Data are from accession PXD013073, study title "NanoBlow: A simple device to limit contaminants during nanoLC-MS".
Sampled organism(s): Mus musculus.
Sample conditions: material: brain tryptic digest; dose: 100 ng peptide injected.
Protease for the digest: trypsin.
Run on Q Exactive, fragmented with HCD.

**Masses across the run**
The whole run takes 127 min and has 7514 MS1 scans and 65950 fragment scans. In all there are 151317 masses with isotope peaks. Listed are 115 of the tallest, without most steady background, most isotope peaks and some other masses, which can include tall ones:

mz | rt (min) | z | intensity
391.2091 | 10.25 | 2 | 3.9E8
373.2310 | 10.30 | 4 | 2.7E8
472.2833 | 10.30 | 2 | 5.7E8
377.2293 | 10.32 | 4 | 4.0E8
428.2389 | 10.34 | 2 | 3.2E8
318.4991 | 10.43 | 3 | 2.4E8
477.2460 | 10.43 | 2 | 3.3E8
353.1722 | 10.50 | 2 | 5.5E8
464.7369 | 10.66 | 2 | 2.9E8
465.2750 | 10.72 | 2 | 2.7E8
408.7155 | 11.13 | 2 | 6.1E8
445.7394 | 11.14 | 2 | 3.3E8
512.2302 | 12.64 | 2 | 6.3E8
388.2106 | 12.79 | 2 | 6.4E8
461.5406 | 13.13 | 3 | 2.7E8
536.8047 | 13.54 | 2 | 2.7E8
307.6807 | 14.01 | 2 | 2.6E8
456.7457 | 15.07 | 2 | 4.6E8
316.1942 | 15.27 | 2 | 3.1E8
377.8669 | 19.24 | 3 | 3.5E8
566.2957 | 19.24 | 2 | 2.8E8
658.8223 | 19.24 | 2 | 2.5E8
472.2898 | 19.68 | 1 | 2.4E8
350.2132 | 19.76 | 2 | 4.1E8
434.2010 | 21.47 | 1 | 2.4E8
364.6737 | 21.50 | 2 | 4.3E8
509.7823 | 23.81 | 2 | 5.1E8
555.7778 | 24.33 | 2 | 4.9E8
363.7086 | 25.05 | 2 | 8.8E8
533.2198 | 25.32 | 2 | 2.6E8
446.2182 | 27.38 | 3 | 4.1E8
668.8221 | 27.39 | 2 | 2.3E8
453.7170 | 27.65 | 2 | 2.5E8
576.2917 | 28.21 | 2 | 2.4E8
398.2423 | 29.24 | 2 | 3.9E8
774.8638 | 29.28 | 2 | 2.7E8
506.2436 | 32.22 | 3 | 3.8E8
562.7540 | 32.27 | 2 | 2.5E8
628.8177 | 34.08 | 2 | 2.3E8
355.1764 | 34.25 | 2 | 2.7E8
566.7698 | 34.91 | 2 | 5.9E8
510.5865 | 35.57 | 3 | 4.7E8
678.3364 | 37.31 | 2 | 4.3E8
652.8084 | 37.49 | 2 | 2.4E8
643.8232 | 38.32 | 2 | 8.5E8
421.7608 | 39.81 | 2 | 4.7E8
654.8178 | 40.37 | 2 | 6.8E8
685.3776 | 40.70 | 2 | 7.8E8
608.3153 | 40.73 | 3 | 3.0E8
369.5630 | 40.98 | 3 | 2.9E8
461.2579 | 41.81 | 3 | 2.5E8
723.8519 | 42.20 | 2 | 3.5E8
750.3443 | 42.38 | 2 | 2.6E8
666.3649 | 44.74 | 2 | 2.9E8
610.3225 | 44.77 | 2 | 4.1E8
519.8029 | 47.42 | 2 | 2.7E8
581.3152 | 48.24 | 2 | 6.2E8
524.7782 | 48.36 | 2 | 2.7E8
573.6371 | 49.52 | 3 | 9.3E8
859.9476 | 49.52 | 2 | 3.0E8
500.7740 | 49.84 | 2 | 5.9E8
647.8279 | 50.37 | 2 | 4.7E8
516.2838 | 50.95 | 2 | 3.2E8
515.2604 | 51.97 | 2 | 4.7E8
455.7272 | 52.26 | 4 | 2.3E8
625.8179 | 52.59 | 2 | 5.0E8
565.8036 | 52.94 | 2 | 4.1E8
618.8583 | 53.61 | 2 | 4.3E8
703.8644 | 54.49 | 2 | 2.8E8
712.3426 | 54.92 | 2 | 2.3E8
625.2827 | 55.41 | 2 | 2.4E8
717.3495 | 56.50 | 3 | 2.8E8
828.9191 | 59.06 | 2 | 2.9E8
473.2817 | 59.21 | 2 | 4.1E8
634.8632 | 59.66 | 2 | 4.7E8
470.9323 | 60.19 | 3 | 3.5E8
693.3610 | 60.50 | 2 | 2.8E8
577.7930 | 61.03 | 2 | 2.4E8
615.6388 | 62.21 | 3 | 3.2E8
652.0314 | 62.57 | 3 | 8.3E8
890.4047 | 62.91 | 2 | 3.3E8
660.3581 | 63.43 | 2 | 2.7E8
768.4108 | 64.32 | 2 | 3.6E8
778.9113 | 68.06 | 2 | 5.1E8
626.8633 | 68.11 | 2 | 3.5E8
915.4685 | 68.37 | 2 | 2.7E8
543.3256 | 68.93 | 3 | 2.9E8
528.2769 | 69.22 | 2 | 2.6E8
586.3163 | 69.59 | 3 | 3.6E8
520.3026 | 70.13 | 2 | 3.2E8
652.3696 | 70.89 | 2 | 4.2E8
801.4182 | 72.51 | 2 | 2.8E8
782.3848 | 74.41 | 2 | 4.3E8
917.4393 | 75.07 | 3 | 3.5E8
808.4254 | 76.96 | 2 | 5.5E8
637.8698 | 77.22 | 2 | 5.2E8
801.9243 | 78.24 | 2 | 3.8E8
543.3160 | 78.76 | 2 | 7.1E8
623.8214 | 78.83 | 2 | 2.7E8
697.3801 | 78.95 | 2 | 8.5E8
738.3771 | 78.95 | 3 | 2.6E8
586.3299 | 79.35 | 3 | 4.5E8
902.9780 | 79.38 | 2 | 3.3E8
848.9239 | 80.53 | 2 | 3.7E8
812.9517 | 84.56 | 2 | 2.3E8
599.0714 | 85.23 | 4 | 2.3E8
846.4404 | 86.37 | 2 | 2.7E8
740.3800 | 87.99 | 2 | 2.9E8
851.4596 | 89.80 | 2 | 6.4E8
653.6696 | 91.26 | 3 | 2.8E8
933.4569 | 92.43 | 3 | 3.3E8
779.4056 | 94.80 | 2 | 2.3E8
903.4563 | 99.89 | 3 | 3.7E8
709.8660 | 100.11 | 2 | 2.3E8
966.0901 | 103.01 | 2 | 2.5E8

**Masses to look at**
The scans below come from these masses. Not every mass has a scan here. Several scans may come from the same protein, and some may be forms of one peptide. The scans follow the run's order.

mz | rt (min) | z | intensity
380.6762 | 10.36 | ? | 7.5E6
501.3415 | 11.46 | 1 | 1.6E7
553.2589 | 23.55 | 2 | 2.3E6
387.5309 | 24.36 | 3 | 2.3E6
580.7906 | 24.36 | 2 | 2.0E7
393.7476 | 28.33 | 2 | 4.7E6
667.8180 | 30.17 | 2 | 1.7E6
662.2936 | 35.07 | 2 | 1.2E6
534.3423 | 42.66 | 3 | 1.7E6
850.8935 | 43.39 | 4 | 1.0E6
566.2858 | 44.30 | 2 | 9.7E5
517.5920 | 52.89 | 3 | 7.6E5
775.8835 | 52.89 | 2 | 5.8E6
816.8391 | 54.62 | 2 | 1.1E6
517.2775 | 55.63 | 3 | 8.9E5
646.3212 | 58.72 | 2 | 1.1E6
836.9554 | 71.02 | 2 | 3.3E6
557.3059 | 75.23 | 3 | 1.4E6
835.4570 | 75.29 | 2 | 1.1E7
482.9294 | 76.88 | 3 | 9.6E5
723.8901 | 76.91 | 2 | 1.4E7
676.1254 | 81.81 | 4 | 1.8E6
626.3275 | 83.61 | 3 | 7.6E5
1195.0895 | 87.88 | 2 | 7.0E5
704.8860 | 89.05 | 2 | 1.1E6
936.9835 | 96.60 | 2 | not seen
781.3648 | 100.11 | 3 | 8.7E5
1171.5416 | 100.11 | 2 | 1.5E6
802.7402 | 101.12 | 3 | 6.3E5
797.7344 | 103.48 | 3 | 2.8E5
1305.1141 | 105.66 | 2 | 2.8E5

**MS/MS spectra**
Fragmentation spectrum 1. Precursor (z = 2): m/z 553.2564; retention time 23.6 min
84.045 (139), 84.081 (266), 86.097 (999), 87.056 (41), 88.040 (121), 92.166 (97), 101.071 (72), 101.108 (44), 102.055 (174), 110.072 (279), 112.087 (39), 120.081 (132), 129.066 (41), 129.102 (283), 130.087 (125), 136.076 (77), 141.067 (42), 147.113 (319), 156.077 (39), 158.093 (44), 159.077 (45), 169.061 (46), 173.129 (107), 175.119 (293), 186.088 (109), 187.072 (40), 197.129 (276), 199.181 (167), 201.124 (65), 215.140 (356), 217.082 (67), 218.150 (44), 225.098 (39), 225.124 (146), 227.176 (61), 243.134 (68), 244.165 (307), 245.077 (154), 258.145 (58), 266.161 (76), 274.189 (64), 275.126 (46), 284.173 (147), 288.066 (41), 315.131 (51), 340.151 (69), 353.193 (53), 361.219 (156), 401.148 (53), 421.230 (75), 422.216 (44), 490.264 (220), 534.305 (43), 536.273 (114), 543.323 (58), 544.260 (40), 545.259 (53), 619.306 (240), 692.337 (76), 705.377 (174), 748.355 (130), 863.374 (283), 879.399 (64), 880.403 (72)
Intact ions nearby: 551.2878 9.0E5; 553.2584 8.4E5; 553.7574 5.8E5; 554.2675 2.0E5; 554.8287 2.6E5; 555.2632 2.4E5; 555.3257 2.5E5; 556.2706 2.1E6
Possible sequences:
1. ELDEEESVR - 99%
Protein: KIF-binding protein (Kifbp, Q6ZPU9)
Fragment assignments: imm E-H2O (84.045); imm L/I (86.097); imm D (88.040); a1 (102.055); imm R-NH3 (112.087); y1-NH3 (158.093); y1 (175.119); a2 (215.140); b2-H2O (225.124); b2 (243.134); y2 (274.189); b3-H2O (340.151); y3 (361.219); y4 (490.264); y5 (619.306); y6 (748.355); y7 (863.374)

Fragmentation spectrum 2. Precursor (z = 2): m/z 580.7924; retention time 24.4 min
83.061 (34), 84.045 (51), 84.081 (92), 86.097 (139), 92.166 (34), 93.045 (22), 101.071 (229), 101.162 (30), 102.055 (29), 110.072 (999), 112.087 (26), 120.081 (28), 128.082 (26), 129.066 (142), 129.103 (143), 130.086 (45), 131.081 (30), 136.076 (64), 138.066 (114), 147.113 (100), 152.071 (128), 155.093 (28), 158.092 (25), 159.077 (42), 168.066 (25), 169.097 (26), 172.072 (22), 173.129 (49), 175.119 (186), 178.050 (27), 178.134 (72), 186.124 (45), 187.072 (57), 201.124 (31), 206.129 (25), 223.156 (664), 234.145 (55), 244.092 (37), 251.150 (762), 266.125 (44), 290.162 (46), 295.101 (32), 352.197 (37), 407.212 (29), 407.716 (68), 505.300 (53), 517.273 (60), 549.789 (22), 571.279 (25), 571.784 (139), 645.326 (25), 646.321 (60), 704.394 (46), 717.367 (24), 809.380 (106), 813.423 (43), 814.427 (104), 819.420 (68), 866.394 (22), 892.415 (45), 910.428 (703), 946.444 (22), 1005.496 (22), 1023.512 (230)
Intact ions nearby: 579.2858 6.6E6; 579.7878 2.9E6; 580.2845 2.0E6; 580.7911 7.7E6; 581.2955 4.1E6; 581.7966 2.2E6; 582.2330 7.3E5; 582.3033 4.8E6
Possible sequences:
1. HLTYENVER - 99%
Protein: Ras-related protein Rab-11B (Rab11b, P46638) (or a close relative)
Fragment assignments: imm E-H2O (84.045); imm L/I (86.097); imm E (102.055); imm H (110.072); imm R-NH3 (112.087); imm Y (136.076); y1-NH3 (158.092); y1 (175.119); a2 (223.156); internal-EN (244.092); b2 (251.150); b3 (352.197); y4 (517.273); parent-H2O++ (571.784); y5 (646.321); y6 (809.380); y7-H2O (892.415); y7 (910.428); y8-H2O (1005.496); y8 (1023.512)

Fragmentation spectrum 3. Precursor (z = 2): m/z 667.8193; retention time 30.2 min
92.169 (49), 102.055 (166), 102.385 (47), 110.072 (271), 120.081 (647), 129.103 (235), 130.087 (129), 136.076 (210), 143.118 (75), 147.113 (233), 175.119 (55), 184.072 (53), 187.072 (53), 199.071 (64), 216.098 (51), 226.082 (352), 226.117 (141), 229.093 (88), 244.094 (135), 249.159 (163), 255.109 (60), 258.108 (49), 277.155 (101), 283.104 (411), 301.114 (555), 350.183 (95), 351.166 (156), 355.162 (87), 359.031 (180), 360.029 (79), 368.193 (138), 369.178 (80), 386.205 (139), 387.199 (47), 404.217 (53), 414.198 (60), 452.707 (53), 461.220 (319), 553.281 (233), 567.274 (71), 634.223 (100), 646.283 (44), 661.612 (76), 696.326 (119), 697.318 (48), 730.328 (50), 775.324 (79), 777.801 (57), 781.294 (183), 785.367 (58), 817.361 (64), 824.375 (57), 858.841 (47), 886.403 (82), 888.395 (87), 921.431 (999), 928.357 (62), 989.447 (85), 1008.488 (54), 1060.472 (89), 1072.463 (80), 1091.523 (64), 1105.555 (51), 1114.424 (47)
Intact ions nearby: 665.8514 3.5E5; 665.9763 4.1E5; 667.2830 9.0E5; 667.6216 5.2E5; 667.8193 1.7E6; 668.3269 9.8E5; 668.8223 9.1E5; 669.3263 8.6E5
Possible sequences:
1. ENGLPQEYQEK - 99%
Protein: Gamma-glutamylcyclotransferase (Ggct, Q9D7X8)
Fragment assignments: a1 (102.055); y1-H2O (129.103); y1-NH3 (130.087); imm Y (136.076); y1 (147.113); a2 (216.098); b2-H2O (226.082); internal-PQ (226.117); b2 (244.094); internal-QE (258.108); b3-H2O (283.104); b3 (301.114); internal-PQE (355.162); y3-H2O (386.205); y3 (404.217); b4 (414.198); y7-NH3++ (452.707); y7++ (461.220); y4 (567.274); internal-PQEYQ (646.283); y5 (696.326); internal-PQEYQE (775.324); y6 (824.375); y7 (921.431); y9 (1091.523)

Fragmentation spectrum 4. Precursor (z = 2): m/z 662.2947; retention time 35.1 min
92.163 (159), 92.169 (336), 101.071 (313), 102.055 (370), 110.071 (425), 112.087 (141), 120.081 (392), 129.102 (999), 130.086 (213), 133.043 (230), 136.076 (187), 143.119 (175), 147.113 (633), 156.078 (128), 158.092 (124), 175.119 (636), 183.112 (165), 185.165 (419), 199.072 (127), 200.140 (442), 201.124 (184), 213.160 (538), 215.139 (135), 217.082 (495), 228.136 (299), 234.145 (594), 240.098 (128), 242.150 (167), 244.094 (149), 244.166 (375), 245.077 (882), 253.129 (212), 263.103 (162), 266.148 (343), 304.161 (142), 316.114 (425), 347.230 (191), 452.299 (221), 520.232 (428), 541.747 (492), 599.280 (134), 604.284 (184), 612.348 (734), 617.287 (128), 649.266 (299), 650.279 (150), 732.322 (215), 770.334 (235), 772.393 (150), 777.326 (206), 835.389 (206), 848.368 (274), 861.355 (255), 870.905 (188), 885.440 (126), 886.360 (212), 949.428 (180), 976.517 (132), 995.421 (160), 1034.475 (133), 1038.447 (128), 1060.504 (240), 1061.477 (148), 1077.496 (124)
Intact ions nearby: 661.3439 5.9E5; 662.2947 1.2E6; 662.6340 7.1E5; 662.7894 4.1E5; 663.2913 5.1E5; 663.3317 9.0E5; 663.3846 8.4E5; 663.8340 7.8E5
Possible sequences:
1. FDSLEDSPEER - 90%
Protein: Succinate dehydrogenase assembly factor 4, mitochondrial (Sdhaf4, Q8BTE0)
Fragment assignments: imm E (102.055); imm R-NH3 (112.087); imm F (120.081); y1-NH3 (158.092); y1 (175.119); b2 (263.103); y2 (304.161); y5-H2O (599.280); y5 (617.287); y6 (732.322); y7 (861.355); y9 (1061.477)

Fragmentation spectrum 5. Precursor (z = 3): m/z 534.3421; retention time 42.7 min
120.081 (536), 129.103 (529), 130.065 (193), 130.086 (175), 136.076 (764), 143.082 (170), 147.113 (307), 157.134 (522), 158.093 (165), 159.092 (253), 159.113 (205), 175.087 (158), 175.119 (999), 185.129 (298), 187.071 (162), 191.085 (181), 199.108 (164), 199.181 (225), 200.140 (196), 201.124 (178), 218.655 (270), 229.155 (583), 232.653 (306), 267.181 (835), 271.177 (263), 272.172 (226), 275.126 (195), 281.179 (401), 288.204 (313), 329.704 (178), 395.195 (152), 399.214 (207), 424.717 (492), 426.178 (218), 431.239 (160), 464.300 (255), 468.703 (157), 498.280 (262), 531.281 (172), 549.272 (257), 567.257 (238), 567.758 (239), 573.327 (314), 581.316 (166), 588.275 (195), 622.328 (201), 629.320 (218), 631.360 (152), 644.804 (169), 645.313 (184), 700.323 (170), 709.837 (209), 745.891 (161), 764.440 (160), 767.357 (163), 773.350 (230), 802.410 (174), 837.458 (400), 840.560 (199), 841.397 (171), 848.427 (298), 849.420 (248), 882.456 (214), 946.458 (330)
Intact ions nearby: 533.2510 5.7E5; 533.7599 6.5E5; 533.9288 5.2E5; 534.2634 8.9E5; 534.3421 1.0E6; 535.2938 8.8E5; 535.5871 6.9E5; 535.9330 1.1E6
Possible sequences: no reliable match

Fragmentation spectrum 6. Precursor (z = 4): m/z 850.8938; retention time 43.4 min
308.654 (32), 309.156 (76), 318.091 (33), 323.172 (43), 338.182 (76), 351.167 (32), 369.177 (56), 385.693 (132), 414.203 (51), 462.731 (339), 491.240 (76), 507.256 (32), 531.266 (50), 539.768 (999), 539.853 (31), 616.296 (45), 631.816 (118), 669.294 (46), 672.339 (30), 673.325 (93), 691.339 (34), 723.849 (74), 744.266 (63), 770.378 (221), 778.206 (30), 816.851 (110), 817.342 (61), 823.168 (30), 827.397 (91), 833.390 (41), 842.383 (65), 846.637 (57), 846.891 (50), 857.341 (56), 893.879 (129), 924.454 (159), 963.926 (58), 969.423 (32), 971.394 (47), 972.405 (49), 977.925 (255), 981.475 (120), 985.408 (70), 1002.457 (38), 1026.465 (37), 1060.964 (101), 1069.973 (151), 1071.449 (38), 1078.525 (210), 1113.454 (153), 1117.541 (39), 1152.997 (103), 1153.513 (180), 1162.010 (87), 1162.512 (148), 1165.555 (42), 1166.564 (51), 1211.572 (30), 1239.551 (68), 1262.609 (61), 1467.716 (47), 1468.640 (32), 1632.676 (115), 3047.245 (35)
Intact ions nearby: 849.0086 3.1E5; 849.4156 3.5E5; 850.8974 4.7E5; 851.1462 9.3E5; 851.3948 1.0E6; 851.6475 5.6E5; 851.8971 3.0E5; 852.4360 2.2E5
Possible sequences:
1. DSDMASHIQQPGGHGNPGPAPSPSPGPGPGPGASER - 99%
Protein: Asc-type amino acid transporter 1 (Slc7a10, P63115)
Fragment assignments: y6++ (308.654); internal-PGPG (309.156); b3 (318.091); internal-PGPA (323.172); internal-SHI (338.182); internal-PSPS (369.177); y8++ (385.693); y9++ (414.203); y10++ (462.731); y11++ (491.240); internal-PGPAPS (507.256); y12++ (539.768); y6 (616.296); y14++ (631.816); y7 (673.325); y16++ (723.849); b7 (744.266); y8 (770.378); b16++ (816.851); y9 (827.397); parent-NH3++++ (846.637); parent-NH3++++ M+1 (846.891); b8 (857.341); b18++ (893.879); y10 (924.454); b20-NH3++ (969.423); b20++ (977.925); y11 (981.475); b9 (985.408); b21++ (1026.465); b22-H2O++ (1060.964); b22++ (1069.973); y12 (1078.525); b10 (1113.454); b24-H2O++ (1152.997); b24-NH3++ (1153.513); b24++ (1162.010); b24++ M+1 (1162.512); y13 (1165.555); y13 M+1 (1166.564); y14 (1262.609); y32-H2O++ (1467.716); b16 (1632.676)

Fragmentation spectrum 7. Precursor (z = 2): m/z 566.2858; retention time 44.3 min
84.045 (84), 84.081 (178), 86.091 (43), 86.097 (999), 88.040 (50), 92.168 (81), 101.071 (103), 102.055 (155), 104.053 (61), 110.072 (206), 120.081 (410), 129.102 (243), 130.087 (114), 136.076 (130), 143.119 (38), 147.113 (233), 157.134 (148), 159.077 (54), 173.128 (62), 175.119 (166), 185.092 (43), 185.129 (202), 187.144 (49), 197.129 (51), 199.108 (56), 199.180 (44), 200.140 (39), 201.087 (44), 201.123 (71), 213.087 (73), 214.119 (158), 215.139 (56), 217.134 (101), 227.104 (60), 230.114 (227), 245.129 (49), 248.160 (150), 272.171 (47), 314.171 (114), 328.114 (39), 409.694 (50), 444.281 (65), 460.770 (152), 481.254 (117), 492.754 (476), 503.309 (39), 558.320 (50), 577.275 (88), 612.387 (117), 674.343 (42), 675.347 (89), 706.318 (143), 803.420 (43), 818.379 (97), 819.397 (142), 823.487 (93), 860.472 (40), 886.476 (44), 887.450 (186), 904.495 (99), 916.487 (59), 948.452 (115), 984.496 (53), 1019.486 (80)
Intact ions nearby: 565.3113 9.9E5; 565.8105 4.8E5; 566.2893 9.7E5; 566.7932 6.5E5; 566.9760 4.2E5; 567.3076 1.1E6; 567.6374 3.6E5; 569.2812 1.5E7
Possible sequences:
1. FPDDVNPVTK - 99%
Protein: Succinate dehydrogenase assembly factor 4, mitochondrial (Sdhaf4, Q8BTE0)
Fragment assignments: imm K-NH3 (84.081); imm D (88.040); imm F (120.081); y1-H2O (129.102); y1-NH3 (130.087); y1 (147.113); a2 (217.134); b2 (245.129); y2 (248.160); internal-PDD (328.114); y4 (444.281); y9++ (492.754); y5 (558.320); y8 (887.450); y9 (984.496)

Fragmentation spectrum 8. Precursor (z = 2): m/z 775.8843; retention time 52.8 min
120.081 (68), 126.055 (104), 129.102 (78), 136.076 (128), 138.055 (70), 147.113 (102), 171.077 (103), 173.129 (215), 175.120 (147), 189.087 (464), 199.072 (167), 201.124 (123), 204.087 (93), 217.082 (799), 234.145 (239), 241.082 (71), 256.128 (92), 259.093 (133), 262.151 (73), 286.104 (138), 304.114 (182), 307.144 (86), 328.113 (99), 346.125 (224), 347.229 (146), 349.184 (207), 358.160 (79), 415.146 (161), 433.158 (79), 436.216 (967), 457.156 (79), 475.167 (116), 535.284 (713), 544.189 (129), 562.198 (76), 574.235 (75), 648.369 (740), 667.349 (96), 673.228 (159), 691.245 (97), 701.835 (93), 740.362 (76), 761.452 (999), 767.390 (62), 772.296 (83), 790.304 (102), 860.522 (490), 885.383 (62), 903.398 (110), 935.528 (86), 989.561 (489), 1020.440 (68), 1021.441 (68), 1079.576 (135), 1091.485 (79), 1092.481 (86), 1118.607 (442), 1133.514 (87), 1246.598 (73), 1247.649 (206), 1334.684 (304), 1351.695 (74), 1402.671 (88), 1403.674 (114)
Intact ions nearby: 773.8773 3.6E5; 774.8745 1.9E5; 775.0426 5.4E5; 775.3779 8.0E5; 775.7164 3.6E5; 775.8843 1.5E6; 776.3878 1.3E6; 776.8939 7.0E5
Possible sequences:
1. SESEEEVLLVSSSR - 99%
Protein: Diphosphoinositol polyphosphate phosphohydrolase 1 (Nudt3, Q9JI46)
Fragment assignments: y1 (175.120); a2 (189.087); b2-H2O (199.072); b2 (217.082); internal-EE-H2O (241.082); internal-EE (259.093); y2 (262.151); b3-H2O (286.104); b3 (304.114); internal-ESE-H2O (328.113); internal-ESE (346.125); y3 (349.184); internal-EEV (358.160); b4-H2O (415.146); b4 (433.158); y4 (436.216); internal-ESEE (475.167); y5 (535.284); b5-H2O (544.189); b5 (562.198); y6 (648.369); b6-H2O (673.228); b6 (691.245); y7 (761.452); b7-H2O (772.296); b7 (790.304); y8 (860.522); b8-H2O (885.383); b8 (903.398); y9 (989.561); y10 (1118.607); y11 (1247.649); y12 (1334.684)

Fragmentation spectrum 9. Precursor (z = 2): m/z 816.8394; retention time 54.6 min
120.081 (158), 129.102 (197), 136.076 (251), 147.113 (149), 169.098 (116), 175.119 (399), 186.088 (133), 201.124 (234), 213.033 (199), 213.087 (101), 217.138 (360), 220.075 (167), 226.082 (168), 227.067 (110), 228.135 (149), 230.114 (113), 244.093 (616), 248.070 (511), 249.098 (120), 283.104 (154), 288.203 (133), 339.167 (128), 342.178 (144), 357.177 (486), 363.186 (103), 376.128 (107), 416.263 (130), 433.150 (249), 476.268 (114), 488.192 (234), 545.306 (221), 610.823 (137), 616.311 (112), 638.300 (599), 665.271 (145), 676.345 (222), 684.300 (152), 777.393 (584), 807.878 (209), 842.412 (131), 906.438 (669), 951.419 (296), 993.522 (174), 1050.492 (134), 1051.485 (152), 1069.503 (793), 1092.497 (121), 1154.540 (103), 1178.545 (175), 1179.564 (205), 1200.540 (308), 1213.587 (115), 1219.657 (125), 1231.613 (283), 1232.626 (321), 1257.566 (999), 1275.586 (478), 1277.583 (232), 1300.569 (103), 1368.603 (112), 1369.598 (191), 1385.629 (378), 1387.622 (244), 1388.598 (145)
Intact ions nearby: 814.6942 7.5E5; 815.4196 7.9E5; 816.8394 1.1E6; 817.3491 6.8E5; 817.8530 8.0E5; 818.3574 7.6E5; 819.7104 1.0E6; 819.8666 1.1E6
Possible sequences:
1. SC(+57.02)QGMYETMEQLR - 90%
Protein: TBC1 domain family member 10B (Tbc1d10b, Q8BHL3)
Fragment assignments: imm Y (136.076); y1 (175.119); internal-QG (186.088); a2 (220.075); b2 (248.070); y2 (288.203); b3 (376.128); y3 (416.263); b4 (433.150); y4 (545.306); y5 (676.345); y6 (777.393); y7 (906.438); y8-H2O (1051.485); y8 (1069.503); y9 (1200.540); y10 (1257.566); y11-NH3 (1368.603); y11 (1385.629)

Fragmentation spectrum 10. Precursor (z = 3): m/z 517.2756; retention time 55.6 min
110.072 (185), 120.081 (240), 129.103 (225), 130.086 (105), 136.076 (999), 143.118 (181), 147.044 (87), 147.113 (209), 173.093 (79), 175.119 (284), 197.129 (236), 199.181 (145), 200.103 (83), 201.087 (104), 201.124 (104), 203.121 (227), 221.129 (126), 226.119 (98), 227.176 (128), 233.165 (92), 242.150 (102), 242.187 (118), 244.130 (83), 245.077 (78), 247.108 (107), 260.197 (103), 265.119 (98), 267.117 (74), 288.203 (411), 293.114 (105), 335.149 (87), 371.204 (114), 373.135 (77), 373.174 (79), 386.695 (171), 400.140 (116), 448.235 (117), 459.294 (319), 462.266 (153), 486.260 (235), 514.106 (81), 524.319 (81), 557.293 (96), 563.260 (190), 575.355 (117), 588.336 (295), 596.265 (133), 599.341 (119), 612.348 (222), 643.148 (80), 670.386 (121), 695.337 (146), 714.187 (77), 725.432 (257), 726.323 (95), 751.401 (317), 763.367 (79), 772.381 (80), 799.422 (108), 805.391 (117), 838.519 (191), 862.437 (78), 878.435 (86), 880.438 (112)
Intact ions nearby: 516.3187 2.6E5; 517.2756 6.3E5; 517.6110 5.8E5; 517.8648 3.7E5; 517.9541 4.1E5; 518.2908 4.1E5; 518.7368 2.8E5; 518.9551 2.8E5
Possible sequences:
1. DKEIIAEYEAQIK - 99%
Protein: SLIT-ROBO Rho GTPase-activating protein 3 (Srgap3, Q812A2)
Fragment assignments: y1-H2O (129.103); y1-NH3 (130.086); imm Y (136.076); y1 (147.113); b2-H2O (226.119); y2-H2O (242.187); b2 (244.130); y2 (260.197); b3 (373.174); y4 (459.294); b4 (486.260); y5 (588.336); b5 (599.341); b6 (670.386); y6 (751.401); b7 (799.422); y7-H2O (862.437); y7 (880.438)

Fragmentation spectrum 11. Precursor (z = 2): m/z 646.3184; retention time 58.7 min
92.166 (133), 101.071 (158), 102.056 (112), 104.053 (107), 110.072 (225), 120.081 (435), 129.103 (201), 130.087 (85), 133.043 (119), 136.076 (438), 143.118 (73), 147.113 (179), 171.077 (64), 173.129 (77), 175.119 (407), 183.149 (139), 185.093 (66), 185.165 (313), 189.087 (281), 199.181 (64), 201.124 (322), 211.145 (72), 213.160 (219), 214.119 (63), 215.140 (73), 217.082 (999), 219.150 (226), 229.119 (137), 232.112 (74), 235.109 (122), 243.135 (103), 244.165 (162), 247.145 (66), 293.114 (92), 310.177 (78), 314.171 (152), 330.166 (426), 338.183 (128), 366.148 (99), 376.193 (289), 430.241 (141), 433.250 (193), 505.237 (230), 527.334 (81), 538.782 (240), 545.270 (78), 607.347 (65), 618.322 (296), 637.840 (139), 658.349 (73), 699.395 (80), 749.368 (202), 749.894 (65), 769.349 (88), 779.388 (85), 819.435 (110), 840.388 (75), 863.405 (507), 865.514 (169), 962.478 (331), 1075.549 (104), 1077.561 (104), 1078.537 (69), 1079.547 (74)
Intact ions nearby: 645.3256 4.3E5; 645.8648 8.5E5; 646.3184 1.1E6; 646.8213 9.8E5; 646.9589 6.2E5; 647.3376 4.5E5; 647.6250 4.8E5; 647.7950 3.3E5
Possible sequences:
1. SEIVNMLEGSGR - 99%
Protein: Ankyrin-1 (Ank1, Q02357)
Fragment assignments: imm E (102.056); imm M (104.053); y1 (175.119); a2 (189.087); b2 (217.082); b3 (330.166); y4 (376.193); y5 (505.237); y6 (618.322); y7 (749.368); y8 (863.405); y9 (962.478); y10 (1075.549)

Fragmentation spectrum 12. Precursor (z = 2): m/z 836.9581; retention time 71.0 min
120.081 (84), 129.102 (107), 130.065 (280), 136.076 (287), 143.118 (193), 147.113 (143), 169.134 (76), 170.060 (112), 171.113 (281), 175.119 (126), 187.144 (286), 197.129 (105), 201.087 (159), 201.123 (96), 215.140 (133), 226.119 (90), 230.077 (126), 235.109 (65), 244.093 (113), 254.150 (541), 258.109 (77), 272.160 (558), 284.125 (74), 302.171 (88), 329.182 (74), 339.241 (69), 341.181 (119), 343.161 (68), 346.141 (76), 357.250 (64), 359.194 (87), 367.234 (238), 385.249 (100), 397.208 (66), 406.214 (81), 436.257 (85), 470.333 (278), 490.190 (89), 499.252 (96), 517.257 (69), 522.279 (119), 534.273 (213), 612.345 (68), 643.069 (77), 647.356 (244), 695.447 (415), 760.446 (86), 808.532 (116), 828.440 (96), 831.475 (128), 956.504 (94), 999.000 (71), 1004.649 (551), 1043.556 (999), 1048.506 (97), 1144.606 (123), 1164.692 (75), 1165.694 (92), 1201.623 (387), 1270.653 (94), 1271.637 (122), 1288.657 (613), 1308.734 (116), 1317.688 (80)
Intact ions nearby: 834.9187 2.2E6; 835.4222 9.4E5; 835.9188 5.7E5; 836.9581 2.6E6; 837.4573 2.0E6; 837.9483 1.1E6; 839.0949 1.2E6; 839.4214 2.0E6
Possible sequences:
1. AVTISGTPDAIIQC(+57.02)VK - 99%
Protein: Poly(rC)-binding protein 3 (Pcbp3, P57722)
Fragment assignments: y1-H2O (129.102); a2 (143.118); y1 (147.113); b2 (171.113); internal-TI-CO (187.144); internal-TI-H2O (197.129); internal-VT (201.123); internal-TI (215.140); b3-H2O (254.150); b3 (272.160); internal-PDA (284.125); internal-TIS (302.171); internal-SGTP (343.161); a4 (357.250); internal-TISG (359.194); b4-H2O (367.234); b4 (385.249); internal-PDAI (397.208); y3 (406.214); y9++ (522.279); y4 (534.273); y5 (647.356); y6 (760.446); parent-NH3++ (828.440); y7 (831.475); y9 (1043.556); y10 (1144.606); y11 (1201.623); y12-H2O (1270.653); y12-NH3 (1271.637); y12 (1288.657)

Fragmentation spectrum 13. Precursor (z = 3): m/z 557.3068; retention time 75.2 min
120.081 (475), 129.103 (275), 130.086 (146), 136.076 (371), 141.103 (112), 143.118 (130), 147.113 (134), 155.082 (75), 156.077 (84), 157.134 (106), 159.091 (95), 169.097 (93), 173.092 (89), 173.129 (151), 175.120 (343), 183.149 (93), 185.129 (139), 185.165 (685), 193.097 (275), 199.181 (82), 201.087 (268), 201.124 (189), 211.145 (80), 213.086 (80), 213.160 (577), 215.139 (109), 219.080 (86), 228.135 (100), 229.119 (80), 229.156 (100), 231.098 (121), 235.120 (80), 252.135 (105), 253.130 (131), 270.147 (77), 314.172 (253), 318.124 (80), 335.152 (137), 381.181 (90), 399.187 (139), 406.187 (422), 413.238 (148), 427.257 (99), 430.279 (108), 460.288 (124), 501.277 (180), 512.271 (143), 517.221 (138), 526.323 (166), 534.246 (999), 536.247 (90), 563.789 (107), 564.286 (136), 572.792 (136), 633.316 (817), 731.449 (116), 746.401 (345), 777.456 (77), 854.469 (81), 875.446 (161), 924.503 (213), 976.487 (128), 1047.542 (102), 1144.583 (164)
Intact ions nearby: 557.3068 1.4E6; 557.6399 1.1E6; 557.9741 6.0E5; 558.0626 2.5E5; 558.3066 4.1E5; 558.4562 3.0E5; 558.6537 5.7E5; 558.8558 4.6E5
Possible sequences:
1. VLAELPATELVQAC(+57.02)R - 99%
Protein: F-box only protein 2 (Fbxo2, Q80UW2)
Fragment assignments: internal-PA-CO (141.103); internal-AT-H2O (155.082); internal-LA-CO (157.134); internal-PA (169.097); internal-AT (173.092); y1 (175.120); internal-LP-CO (183.149); internal-LA (185.129); a2 (185.165); internal-AE (201.087); internal-LP (211.145); internal-TE-H2O (213.086); b2 (213.160); internal-VQ (228.135); internal-TE (231.098); internal-PAT-H2O (252.135); internal-PAT (270.147); internal-LAE (314.172); y2-NH3 (318.124); y2 (335.152); internal-PATE (399.187); y3 (406.187); b4 (413.238); internal-LAEL (427.257); internal-PATEL (512.271); y4-NH3 (517.221); b5 (526.323); y4 (534.246); y10-H2O++ (563.789); y10-NH3++ (564.286); y10++ (572.792); y5 (633.316); y6 (746.401); b8-H2O (777.456); y7 (875.446); b9 (924.503); y8 (976.487); y9 (1047.542); y10 (1144.583)

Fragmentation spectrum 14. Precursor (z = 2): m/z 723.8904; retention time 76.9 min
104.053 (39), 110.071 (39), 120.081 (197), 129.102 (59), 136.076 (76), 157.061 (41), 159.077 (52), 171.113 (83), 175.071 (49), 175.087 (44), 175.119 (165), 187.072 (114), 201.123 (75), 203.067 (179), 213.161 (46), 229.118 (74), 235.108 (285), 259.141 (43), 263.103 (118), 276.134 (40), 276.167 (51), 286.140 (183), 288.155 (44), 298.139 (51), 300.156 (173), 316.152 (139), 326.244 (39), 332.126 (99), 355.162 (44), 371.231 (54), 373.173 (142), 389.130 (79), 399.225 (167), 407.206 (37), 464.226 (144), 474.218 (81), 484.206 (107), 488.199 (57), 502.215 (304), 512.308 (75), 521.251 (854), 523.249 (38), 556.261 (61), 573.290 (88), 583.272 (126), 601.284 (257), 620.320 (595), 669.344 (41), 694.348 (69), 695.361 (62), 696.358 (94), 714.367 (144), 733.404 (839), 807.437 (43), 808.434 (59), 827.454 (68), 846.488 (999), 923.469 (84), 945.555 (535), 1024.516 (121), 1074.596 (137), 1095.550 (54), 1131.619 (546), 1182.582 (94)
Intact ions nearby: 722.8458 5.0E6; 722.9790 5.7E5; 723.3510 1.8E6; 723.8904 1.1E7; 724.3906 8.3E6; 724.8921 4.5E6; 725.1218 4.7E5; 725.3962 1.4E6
Possible sequences:
1. SDIGEVILVGGMTR - 99%
Protein: Stress-70 protein, mitochondrial (Hspa9, P38647)
Fragment assignments: imm M (104.053); internal-GE-CO (159.077); internal-IG (171.113); a2 (175.071); y1 (175.119); internal-GE (187.072); internal-DI-CO (201.123); b2 (203.067); internal-VI (213.161); internal-DI (229.118); y2-NH3 (259.141); y2 (276.167); internal-DIG (286.140); a3 (288.155); b3-H2O (298.139); internal-IGE (300.156); b3 (316.152); internal-VIL (326.244); b4-H2O (355.162); b4 (373.173); internal-IGEV (399.225); y3 (407.206); y4 (464.226); a5 (474.218); b5-H2O (484.206); b5 (502.215); y5 (521.251); a6 (573.290); b6-H2O (583.272); b6 (601.284); y6 (620.320); b7-H2O (696.358); b7 (714.367); y7 (733.404); b8 (827.454); y8 (846.488); y9 (945.555); y10 (1074.596); y11 (1131.619)

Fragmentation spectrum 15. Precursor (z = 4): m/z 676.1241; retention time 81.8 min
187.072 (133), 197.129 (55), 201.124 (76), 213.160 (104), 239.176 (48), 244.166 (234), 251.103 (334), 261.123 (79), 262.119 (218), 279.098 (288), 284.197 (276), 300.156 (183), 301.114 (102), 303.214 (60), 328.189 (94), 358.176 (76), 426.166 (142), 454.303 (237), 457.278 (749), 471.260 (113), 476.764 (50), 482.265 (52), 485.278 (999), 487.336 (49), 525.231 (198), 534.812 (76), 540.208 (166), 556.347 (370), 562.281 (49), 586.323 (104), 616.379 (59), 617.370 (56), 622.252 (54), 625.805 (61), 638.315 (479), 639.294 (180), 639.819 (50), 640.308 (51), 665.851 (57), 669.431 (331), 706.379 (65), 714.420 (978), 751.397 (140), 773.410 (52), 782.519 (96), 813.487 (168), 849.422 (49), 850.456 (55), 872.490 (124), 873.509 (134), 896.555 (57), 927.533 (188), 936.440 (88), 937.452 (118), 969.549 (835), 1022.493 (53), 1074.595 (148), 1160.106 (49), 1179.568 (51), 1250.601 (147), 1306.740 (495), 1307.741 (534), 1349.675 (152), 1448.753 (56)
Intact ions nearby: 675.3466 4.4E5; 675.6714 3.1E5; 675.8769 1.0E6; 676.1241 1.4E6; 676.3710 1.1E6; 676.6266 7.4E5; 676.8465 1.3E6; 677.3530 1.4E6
Possible sequences:
1. AVLVDLN(+0.98)GTLHIEDAAVPGAQEALKR - 65%
2. AVLVDLNGTLHIEDAAVPGAQEALKR picked at isotope +1 - 10%
The extra dalton could be deamidation or an isotope peak.
Protein: Haloacid dehalogenase-like hydrolase domain-containing protein 2 (Hdhd2, Q3UGR5), if the peptide is right
Fragment assignments (best match): b3 (284.197); y2 (303.214); internal-LVD (328.189); y9-NH3++ (476.764); y9++ (485.278); y4 (487.336); y10++ (534.812); y5 (616.379); y8 (872.490); y9 (969.549); y22++ (1160.106)

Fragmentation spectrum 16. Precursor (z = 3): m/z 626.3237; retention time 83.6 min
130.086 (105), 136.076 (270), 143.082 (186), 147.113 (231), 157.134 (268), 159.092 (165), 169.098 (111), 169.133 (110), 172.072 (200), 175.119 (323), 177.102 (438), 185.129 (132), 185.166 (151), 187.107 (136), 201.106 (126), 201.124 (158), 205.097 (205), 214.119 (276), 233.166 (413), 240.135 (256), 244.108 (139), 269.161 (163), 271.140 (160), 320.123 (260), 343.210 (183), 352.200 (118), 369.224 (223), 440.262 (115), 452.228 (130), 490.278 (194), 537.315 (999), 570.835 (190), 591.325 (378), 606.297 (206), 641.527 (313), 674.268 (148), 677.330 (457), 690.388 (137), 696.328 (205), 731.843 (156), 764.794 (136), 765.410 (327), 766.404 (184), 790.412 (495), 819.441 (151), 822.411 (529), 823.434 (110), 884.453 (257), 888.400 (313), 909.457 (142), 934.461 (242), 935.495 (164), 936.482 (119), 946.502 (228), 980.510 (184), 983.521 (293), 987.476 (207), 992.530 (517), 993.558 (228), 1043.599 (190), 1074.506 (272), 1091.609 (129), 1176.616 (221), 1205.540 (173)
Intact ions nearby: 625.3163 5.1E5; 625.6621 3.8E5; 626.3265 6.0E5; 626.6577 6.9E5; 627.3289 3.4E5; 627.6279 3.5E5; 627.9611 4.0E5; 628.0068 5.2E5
Possible sequences:
1. AAAIGWMPVASGPMPAPPR - 99%
Protein: A-type voltage-gated potassium channel KCND2 (Kcnd2, Q9Z0V2)
Fragment assignments: b2 (143.082); imm W (159.092); y1 (175.119); b3 (214.119); y5++ (269.161); y3-NH3 (352.200); y3 (369.224); y4 (440.262); y5 (537.315); y7 (765.410); y9 (909.457); y12 (1176.616)

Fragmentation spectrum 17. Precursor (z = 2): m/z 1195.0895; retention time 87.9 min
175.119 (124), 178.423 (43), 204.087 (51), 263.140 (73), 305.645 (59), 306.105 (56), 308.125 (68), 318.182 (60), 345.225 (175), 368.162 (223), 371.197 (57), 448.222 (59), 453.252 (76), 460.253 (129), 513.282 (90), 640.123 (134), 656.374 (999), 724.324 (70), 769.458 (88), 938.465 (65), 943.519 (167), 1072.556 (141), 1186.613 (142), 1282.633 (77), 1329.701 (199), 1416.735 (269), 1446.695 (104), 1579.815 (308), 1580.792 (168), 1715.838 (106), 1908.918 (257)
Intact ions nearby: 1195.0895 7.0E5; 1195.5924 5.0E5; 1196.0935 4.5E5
Possible sequences:
1. YGFLGGSQYSGSLESSIPVDVAR - 99%
Protein: TBC1 domain family member 10B (Tbc1d10b, Q8BHL3)
Fragment assignments: y1 (175.119); internal-YSG (308.125); internal-GFL (318.182); y3 (345.225); b3 (368.162); y4 (460.253); y6 (656.374); y7 (769.458); y9 (943.519); y10 (1072.556); y13 (1329.701); y14 (1416.735); y15 (1579.815); y19 (1908.918)

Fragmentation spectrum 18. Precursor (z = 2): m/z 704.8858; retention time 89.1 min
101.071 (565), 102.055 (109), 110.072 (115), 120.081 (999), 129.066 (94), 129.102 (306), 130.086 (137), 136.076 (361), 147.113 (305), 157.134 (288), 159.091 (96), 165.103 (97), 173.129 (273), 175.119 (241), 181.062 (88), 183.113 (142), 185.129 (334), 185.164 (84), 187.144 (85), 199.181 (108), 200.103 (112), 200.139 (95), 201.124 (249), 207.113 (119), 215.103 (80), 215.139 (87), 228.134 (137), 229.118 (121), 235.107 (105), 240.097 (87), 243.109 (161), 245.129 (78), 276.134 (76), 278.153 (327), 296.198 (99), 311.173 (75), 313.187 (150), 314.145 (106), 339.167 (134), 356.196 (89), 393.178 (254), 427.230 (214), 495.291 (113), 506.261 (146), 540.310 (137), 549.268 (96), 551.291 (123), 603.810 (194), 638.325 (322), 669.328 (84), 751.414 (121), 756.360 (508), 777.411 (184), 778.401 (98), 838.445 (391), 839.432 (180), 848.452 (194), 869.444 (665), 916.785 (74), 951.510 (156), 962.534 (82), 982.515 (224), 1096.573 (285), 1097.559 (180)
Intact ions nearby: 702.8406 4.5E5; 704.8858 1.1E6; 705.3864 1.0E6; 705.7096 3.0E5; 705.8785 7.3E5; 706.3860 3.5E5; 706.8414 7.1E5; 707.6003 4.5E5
Possible sequences:
1. LAQNILSYLDMK - 99%
Protein: BAG family molecular chaperone regulator 5 (Bag5, Q8CI32)
Fragment assignments: imm Q (101.071); y1-H2O (129.102); y1-NH3 (130.086); imm Y (136.076); y1 (147.113); a2 (157.134); b2 (185.129); y2 (278.153); b3 (313.187); internal-AQN (314.145); internal-QNI (356.196); y3 (393.178); b4 (427.230); y4 (506.261); b5 (540.310); y10-H2O++ (603.810); y5 (669.328); y6 (756.360); y7 (869.444); y9 (1096.573)

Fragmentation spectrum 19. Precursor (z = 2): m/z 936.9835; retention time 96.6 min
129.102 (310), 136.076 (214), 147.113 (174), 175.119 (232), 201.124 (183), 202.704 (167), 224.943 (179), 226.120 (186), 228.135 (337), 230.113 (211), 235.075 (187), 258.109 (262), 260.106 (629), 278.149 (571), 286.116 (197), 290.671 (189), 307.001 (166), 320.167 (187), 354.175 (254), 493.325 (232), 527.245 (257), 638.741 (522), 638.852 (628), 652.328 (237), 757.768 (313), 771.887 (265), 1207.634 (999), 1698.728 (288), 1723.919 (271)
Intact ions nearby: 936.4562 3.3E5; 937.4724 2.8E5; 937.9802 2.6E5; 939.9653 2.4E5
Possible sequences: not identified

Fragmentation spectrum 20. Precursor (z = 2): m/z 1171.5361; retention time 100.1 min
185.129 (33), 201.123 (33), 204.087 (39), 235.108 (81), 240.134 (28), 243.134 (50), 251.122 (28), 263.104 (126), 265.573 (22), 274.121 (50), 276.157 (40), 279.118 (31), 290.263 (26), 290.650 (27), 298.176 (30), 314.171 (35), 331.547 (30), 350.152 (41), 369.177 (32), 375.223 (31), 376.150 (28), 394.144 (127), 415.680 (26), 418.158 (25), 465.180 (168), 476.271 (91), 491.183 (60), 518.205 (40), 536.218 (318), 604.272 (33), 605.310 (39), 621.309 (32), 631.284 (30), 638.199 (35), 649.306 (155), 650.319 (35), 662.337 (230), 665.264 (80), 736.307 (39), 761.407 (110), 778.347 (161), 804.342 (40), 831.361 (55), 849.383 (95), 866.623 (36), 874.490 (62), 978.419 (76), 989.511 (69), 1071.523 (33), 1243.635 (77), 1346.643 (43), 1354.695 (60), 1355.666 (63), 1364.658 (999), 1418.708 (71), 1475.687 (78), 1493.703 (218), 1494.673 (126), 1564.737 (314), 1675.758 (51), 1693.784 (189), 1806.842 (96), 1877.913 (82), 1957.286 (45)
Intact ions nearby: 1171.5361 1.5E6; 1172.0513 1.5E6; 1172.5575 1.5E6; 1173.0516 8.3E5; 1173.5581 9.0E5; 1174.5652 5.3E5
Possible sequences:
1. DFMAALEAEPYDDIVGETVEK - 99%
Protein: Microtubule-associated protein 4 (Map4, P27546)
Fragment assignments: internal-AL (185.129); internal-TV (201.123); a2 (235.108); internal-LE (243.134); internal-FM-CO (251.122); b2 (263.104); internal-MAA (274.121); y2 (276.157); internal-FM (279.118); internal-ALE (314.171); internal-FMA (350.152); y3 (375.223); internal-PYD (376.150); b3 (394.144); b4 (465.180); y4 (476.271); b5-H2O (518.205); b5 (536.218); y5 (605.310); a6 (621.309); b6-H2O (631.284); b6 (649.306); y6 (662.337); y7 (761.407); b7 (778.347); b8-H2O (831.361); b8 (849.383); y8 (874.490); b9 (978.419); y9 (989.511); y12-H2O (1346.643); y12 (1364.658); y13-H2O (1475.687); y13 (1493.703); y14 (1564.737); y15-H2O (1675.758); y15 (1693.784); y16 (1806.842); y17 (1877.913)

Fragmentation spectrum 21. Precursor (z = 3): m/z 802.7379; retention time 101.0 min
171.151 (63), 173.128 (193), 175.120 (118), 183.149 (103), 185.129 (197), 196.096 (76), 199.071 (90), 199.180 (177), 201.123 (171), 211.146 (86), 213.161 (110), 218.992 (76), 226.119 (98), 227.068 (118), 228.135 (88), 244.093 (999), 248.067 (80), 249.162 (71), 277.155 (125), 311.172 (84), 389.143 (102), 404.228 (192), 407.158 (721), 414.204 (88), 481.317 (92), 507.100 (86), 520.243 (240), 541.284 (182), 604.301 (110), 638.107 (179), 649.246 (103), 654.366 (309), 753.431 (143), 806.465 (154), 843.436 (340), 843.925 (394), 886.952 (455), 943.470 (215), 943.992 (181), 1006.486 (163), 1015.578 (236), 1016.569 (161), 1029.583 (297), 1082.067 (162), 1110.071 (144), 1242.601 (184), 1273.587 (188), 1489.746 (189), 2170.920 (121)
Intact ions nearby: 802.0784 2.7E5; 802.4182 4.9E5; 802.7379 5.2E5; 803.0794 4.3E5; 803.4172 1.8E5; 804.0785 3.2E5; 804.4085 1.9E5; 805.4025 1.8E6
Possible sequences:
1. DQYLLSPVNC(+57.02)WYLVLHQTR picked at isotope +1 - 15%
2. DQYLLSPVN(+0.98)C(+57.02)WYLVLHQTR - 10%
The extra dalton could be deamidation or an isotope peak.
Protein: SLIT-ROBO Rho GTPase-activating protein 3 (Srgap3, Q812A2), if the peptide is right
Fragment assignments (best match): internal-LS-CO (173.128); y1 (175.120); internal-LS (201.123); internal-LV (213.161); b2-NH3 (227.068); b2 (244.093); internal-YL-CO (249.162); internal-YL (277.155); internal-PVN (311.172); b3-H2O (389.143); y3 (404.228); b3 (407.158); b4 (520.243); y4 (541.284); y5 (654.366); y6 (753.431); y13++ (843.436); y14++ (886.952); y8 (1029.583); y11 (1489.746)

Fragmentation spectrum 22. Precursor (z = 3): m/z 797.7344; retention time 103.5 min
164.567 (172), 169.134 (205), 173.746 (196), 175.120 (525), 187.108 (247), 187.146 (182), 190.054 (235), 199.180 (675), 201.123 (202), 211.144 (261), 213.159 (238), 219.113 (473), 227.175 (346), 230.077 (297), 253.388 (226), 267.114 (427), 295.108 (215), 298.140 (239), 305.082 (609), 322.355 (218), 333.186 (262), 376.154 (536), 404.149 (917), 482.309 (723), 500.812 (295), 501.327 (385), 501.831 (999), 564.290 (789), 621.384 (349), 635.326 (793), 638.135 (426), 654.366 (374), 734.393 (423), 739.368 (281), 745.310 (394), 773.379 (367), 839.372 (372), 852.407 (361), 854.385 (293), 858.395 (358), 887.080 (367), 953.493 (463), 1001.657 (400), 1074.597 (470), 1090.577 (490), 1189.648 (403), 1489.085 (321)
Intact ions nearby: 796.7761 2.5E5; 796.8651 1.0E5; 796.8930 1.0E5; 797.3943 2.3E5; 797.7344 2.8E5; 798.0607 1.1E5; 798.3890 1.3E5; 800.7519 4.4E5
Possible sequences: no peptide assigned

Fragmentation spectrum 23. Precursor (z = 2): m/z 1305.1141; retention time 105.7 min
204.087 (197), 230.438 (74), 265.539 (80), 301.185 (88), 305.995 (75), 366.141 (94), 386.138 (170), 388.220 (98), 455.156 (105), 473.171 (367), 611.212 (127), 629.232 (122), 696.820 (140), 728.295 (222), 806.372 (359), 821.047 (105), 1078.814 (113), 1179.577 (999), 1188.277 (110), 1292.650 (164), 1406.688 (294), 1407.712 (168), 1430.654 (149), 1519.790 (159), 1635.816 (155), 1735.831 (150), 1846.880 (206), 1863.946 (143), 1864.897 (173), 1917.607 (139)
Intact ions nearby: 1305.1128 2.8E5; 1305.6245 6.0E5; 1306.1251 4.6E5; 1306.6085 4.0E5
Possible sequences:
1. C(+39.99)ELSSSVQTDINLPYLTMDASGPK - 40%
Protein: Stress-70 protein, mitochondrial (Hspa9, P38647), if the peptide is right
Fragment assignments: y3 (301.185); b3 (386.138); y4 (388.220); b4-H2O (455.156); b4 (473.171); b6-H2O (629.232); b7-H2O (728.295); y8 (806.372); y11 (1179.577); y12 (1292.650); y13 (1406.688); b13 (1430.654); y14 (1519.790); y16 (1735.831); y17-NH3 (1846.880); y17 (1863.946)

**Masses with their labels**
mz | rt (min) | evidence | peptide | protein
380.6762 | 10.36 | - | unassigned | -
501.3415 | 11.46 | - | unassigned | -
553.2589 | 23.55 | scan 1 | ELDEEESVR | Kifbp
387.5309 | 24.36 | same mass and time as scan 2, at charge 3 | HLTYENVER | Rab11b (or a close relative)
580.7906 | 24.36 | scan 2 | HLTYENVER | Rab11b (or a close relative)
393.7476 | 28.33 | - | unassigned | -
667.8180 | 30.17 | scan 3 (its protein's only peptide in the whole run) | ENGLPQEYQEK | Ggct (rests on one peptide)
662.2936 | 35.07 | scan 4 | FDSLEDSPEER | Sdhaf4
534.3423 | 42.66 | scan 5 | unassigned | -
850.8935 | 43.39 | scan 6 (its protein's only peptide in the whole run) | DSDMASHIQQPGGHGNPGPAPSPSPGPGPGPGASER | Slc7a10 (rests on one peptide)
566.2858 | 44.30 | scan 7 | FPDDVNPVTK | Sdhaf4
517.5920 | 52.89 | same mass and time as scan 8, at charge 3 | SESEEEVLLVSSSR | Nudt3
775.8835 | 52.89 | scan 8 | SESEEEVLLVSSSR | Nudt3
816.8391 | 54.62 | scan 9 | SC(+57.02)QGMYETMEQLR | Tbc1d10b
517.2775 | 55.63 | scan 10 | DKEIIAEYEAQIK | Srgap3
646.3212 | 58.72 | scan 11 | SEIVNMLEGSGR | Ank1
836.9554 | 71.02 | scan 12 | AVTISGTPDAIIQC(+57.02)VK | Pcbp3
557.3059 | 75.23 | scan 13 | VLAELPATELVQAC(+57.02)R | Fbxo2
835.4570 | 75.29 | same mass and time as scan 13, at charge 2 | VLAELPATELVQAC(+57.02)R | Fbxo2
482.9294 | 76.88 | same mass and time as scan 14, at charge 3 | SDIGEVILVGGMTR | Hspa9
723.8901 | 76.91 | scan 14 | SDIGEVILVGGMTR | Hspa9
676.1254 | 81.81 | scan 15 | AVLVDLN(+0.98)GTLHIEDAAVPGAQEALKR (uncertain) | Hdhd2, if the peptide is right
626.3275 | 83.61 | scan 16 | AAAIGWMPVASGPMPAPPR | Kcnd2
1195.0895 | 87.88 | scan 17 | YGFLGGSQYSGSLESSIPVDVAR | Tbc1d10b
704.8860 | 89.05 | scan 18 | LAQNILSYLDMK | Bag5
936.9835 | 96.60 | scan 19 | unassigned | -
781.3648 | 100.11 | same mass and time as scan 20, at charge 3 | DFMAALEAEPYDDIVGETVEK | Map4
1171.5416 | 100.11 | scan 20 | DFMAALEAEPYDDIVGETVEK | Map4
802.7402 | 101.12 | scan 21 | DQYLLSPVNC(+57.02)WYLVLHQTR picked at isotope +1 (only a guess) | Srgap3, if the peptide is right
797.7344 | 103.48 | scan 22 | unassigned | -
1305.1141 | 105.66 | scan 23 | C(+39.99)ELSSSVQTDINLPYLTMDASGPK (only a guess) | Hspa9, if the peptide is right

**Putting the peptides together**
- Scans 4 and 7: 2 peptides of Succinate dehydrogenase assembly factor 4, mitochondrial (Sdhaf4, Q8BTE0). These scans cover residues 54-64 and 70-79 of its 104 residues.
- Scans 9 and 17: 2 peptides of TBC1 domain family member 10B (Tbc1d10b, Q8BHL3). These scans cover residues 293-315 and 558-570 of its 798 residues.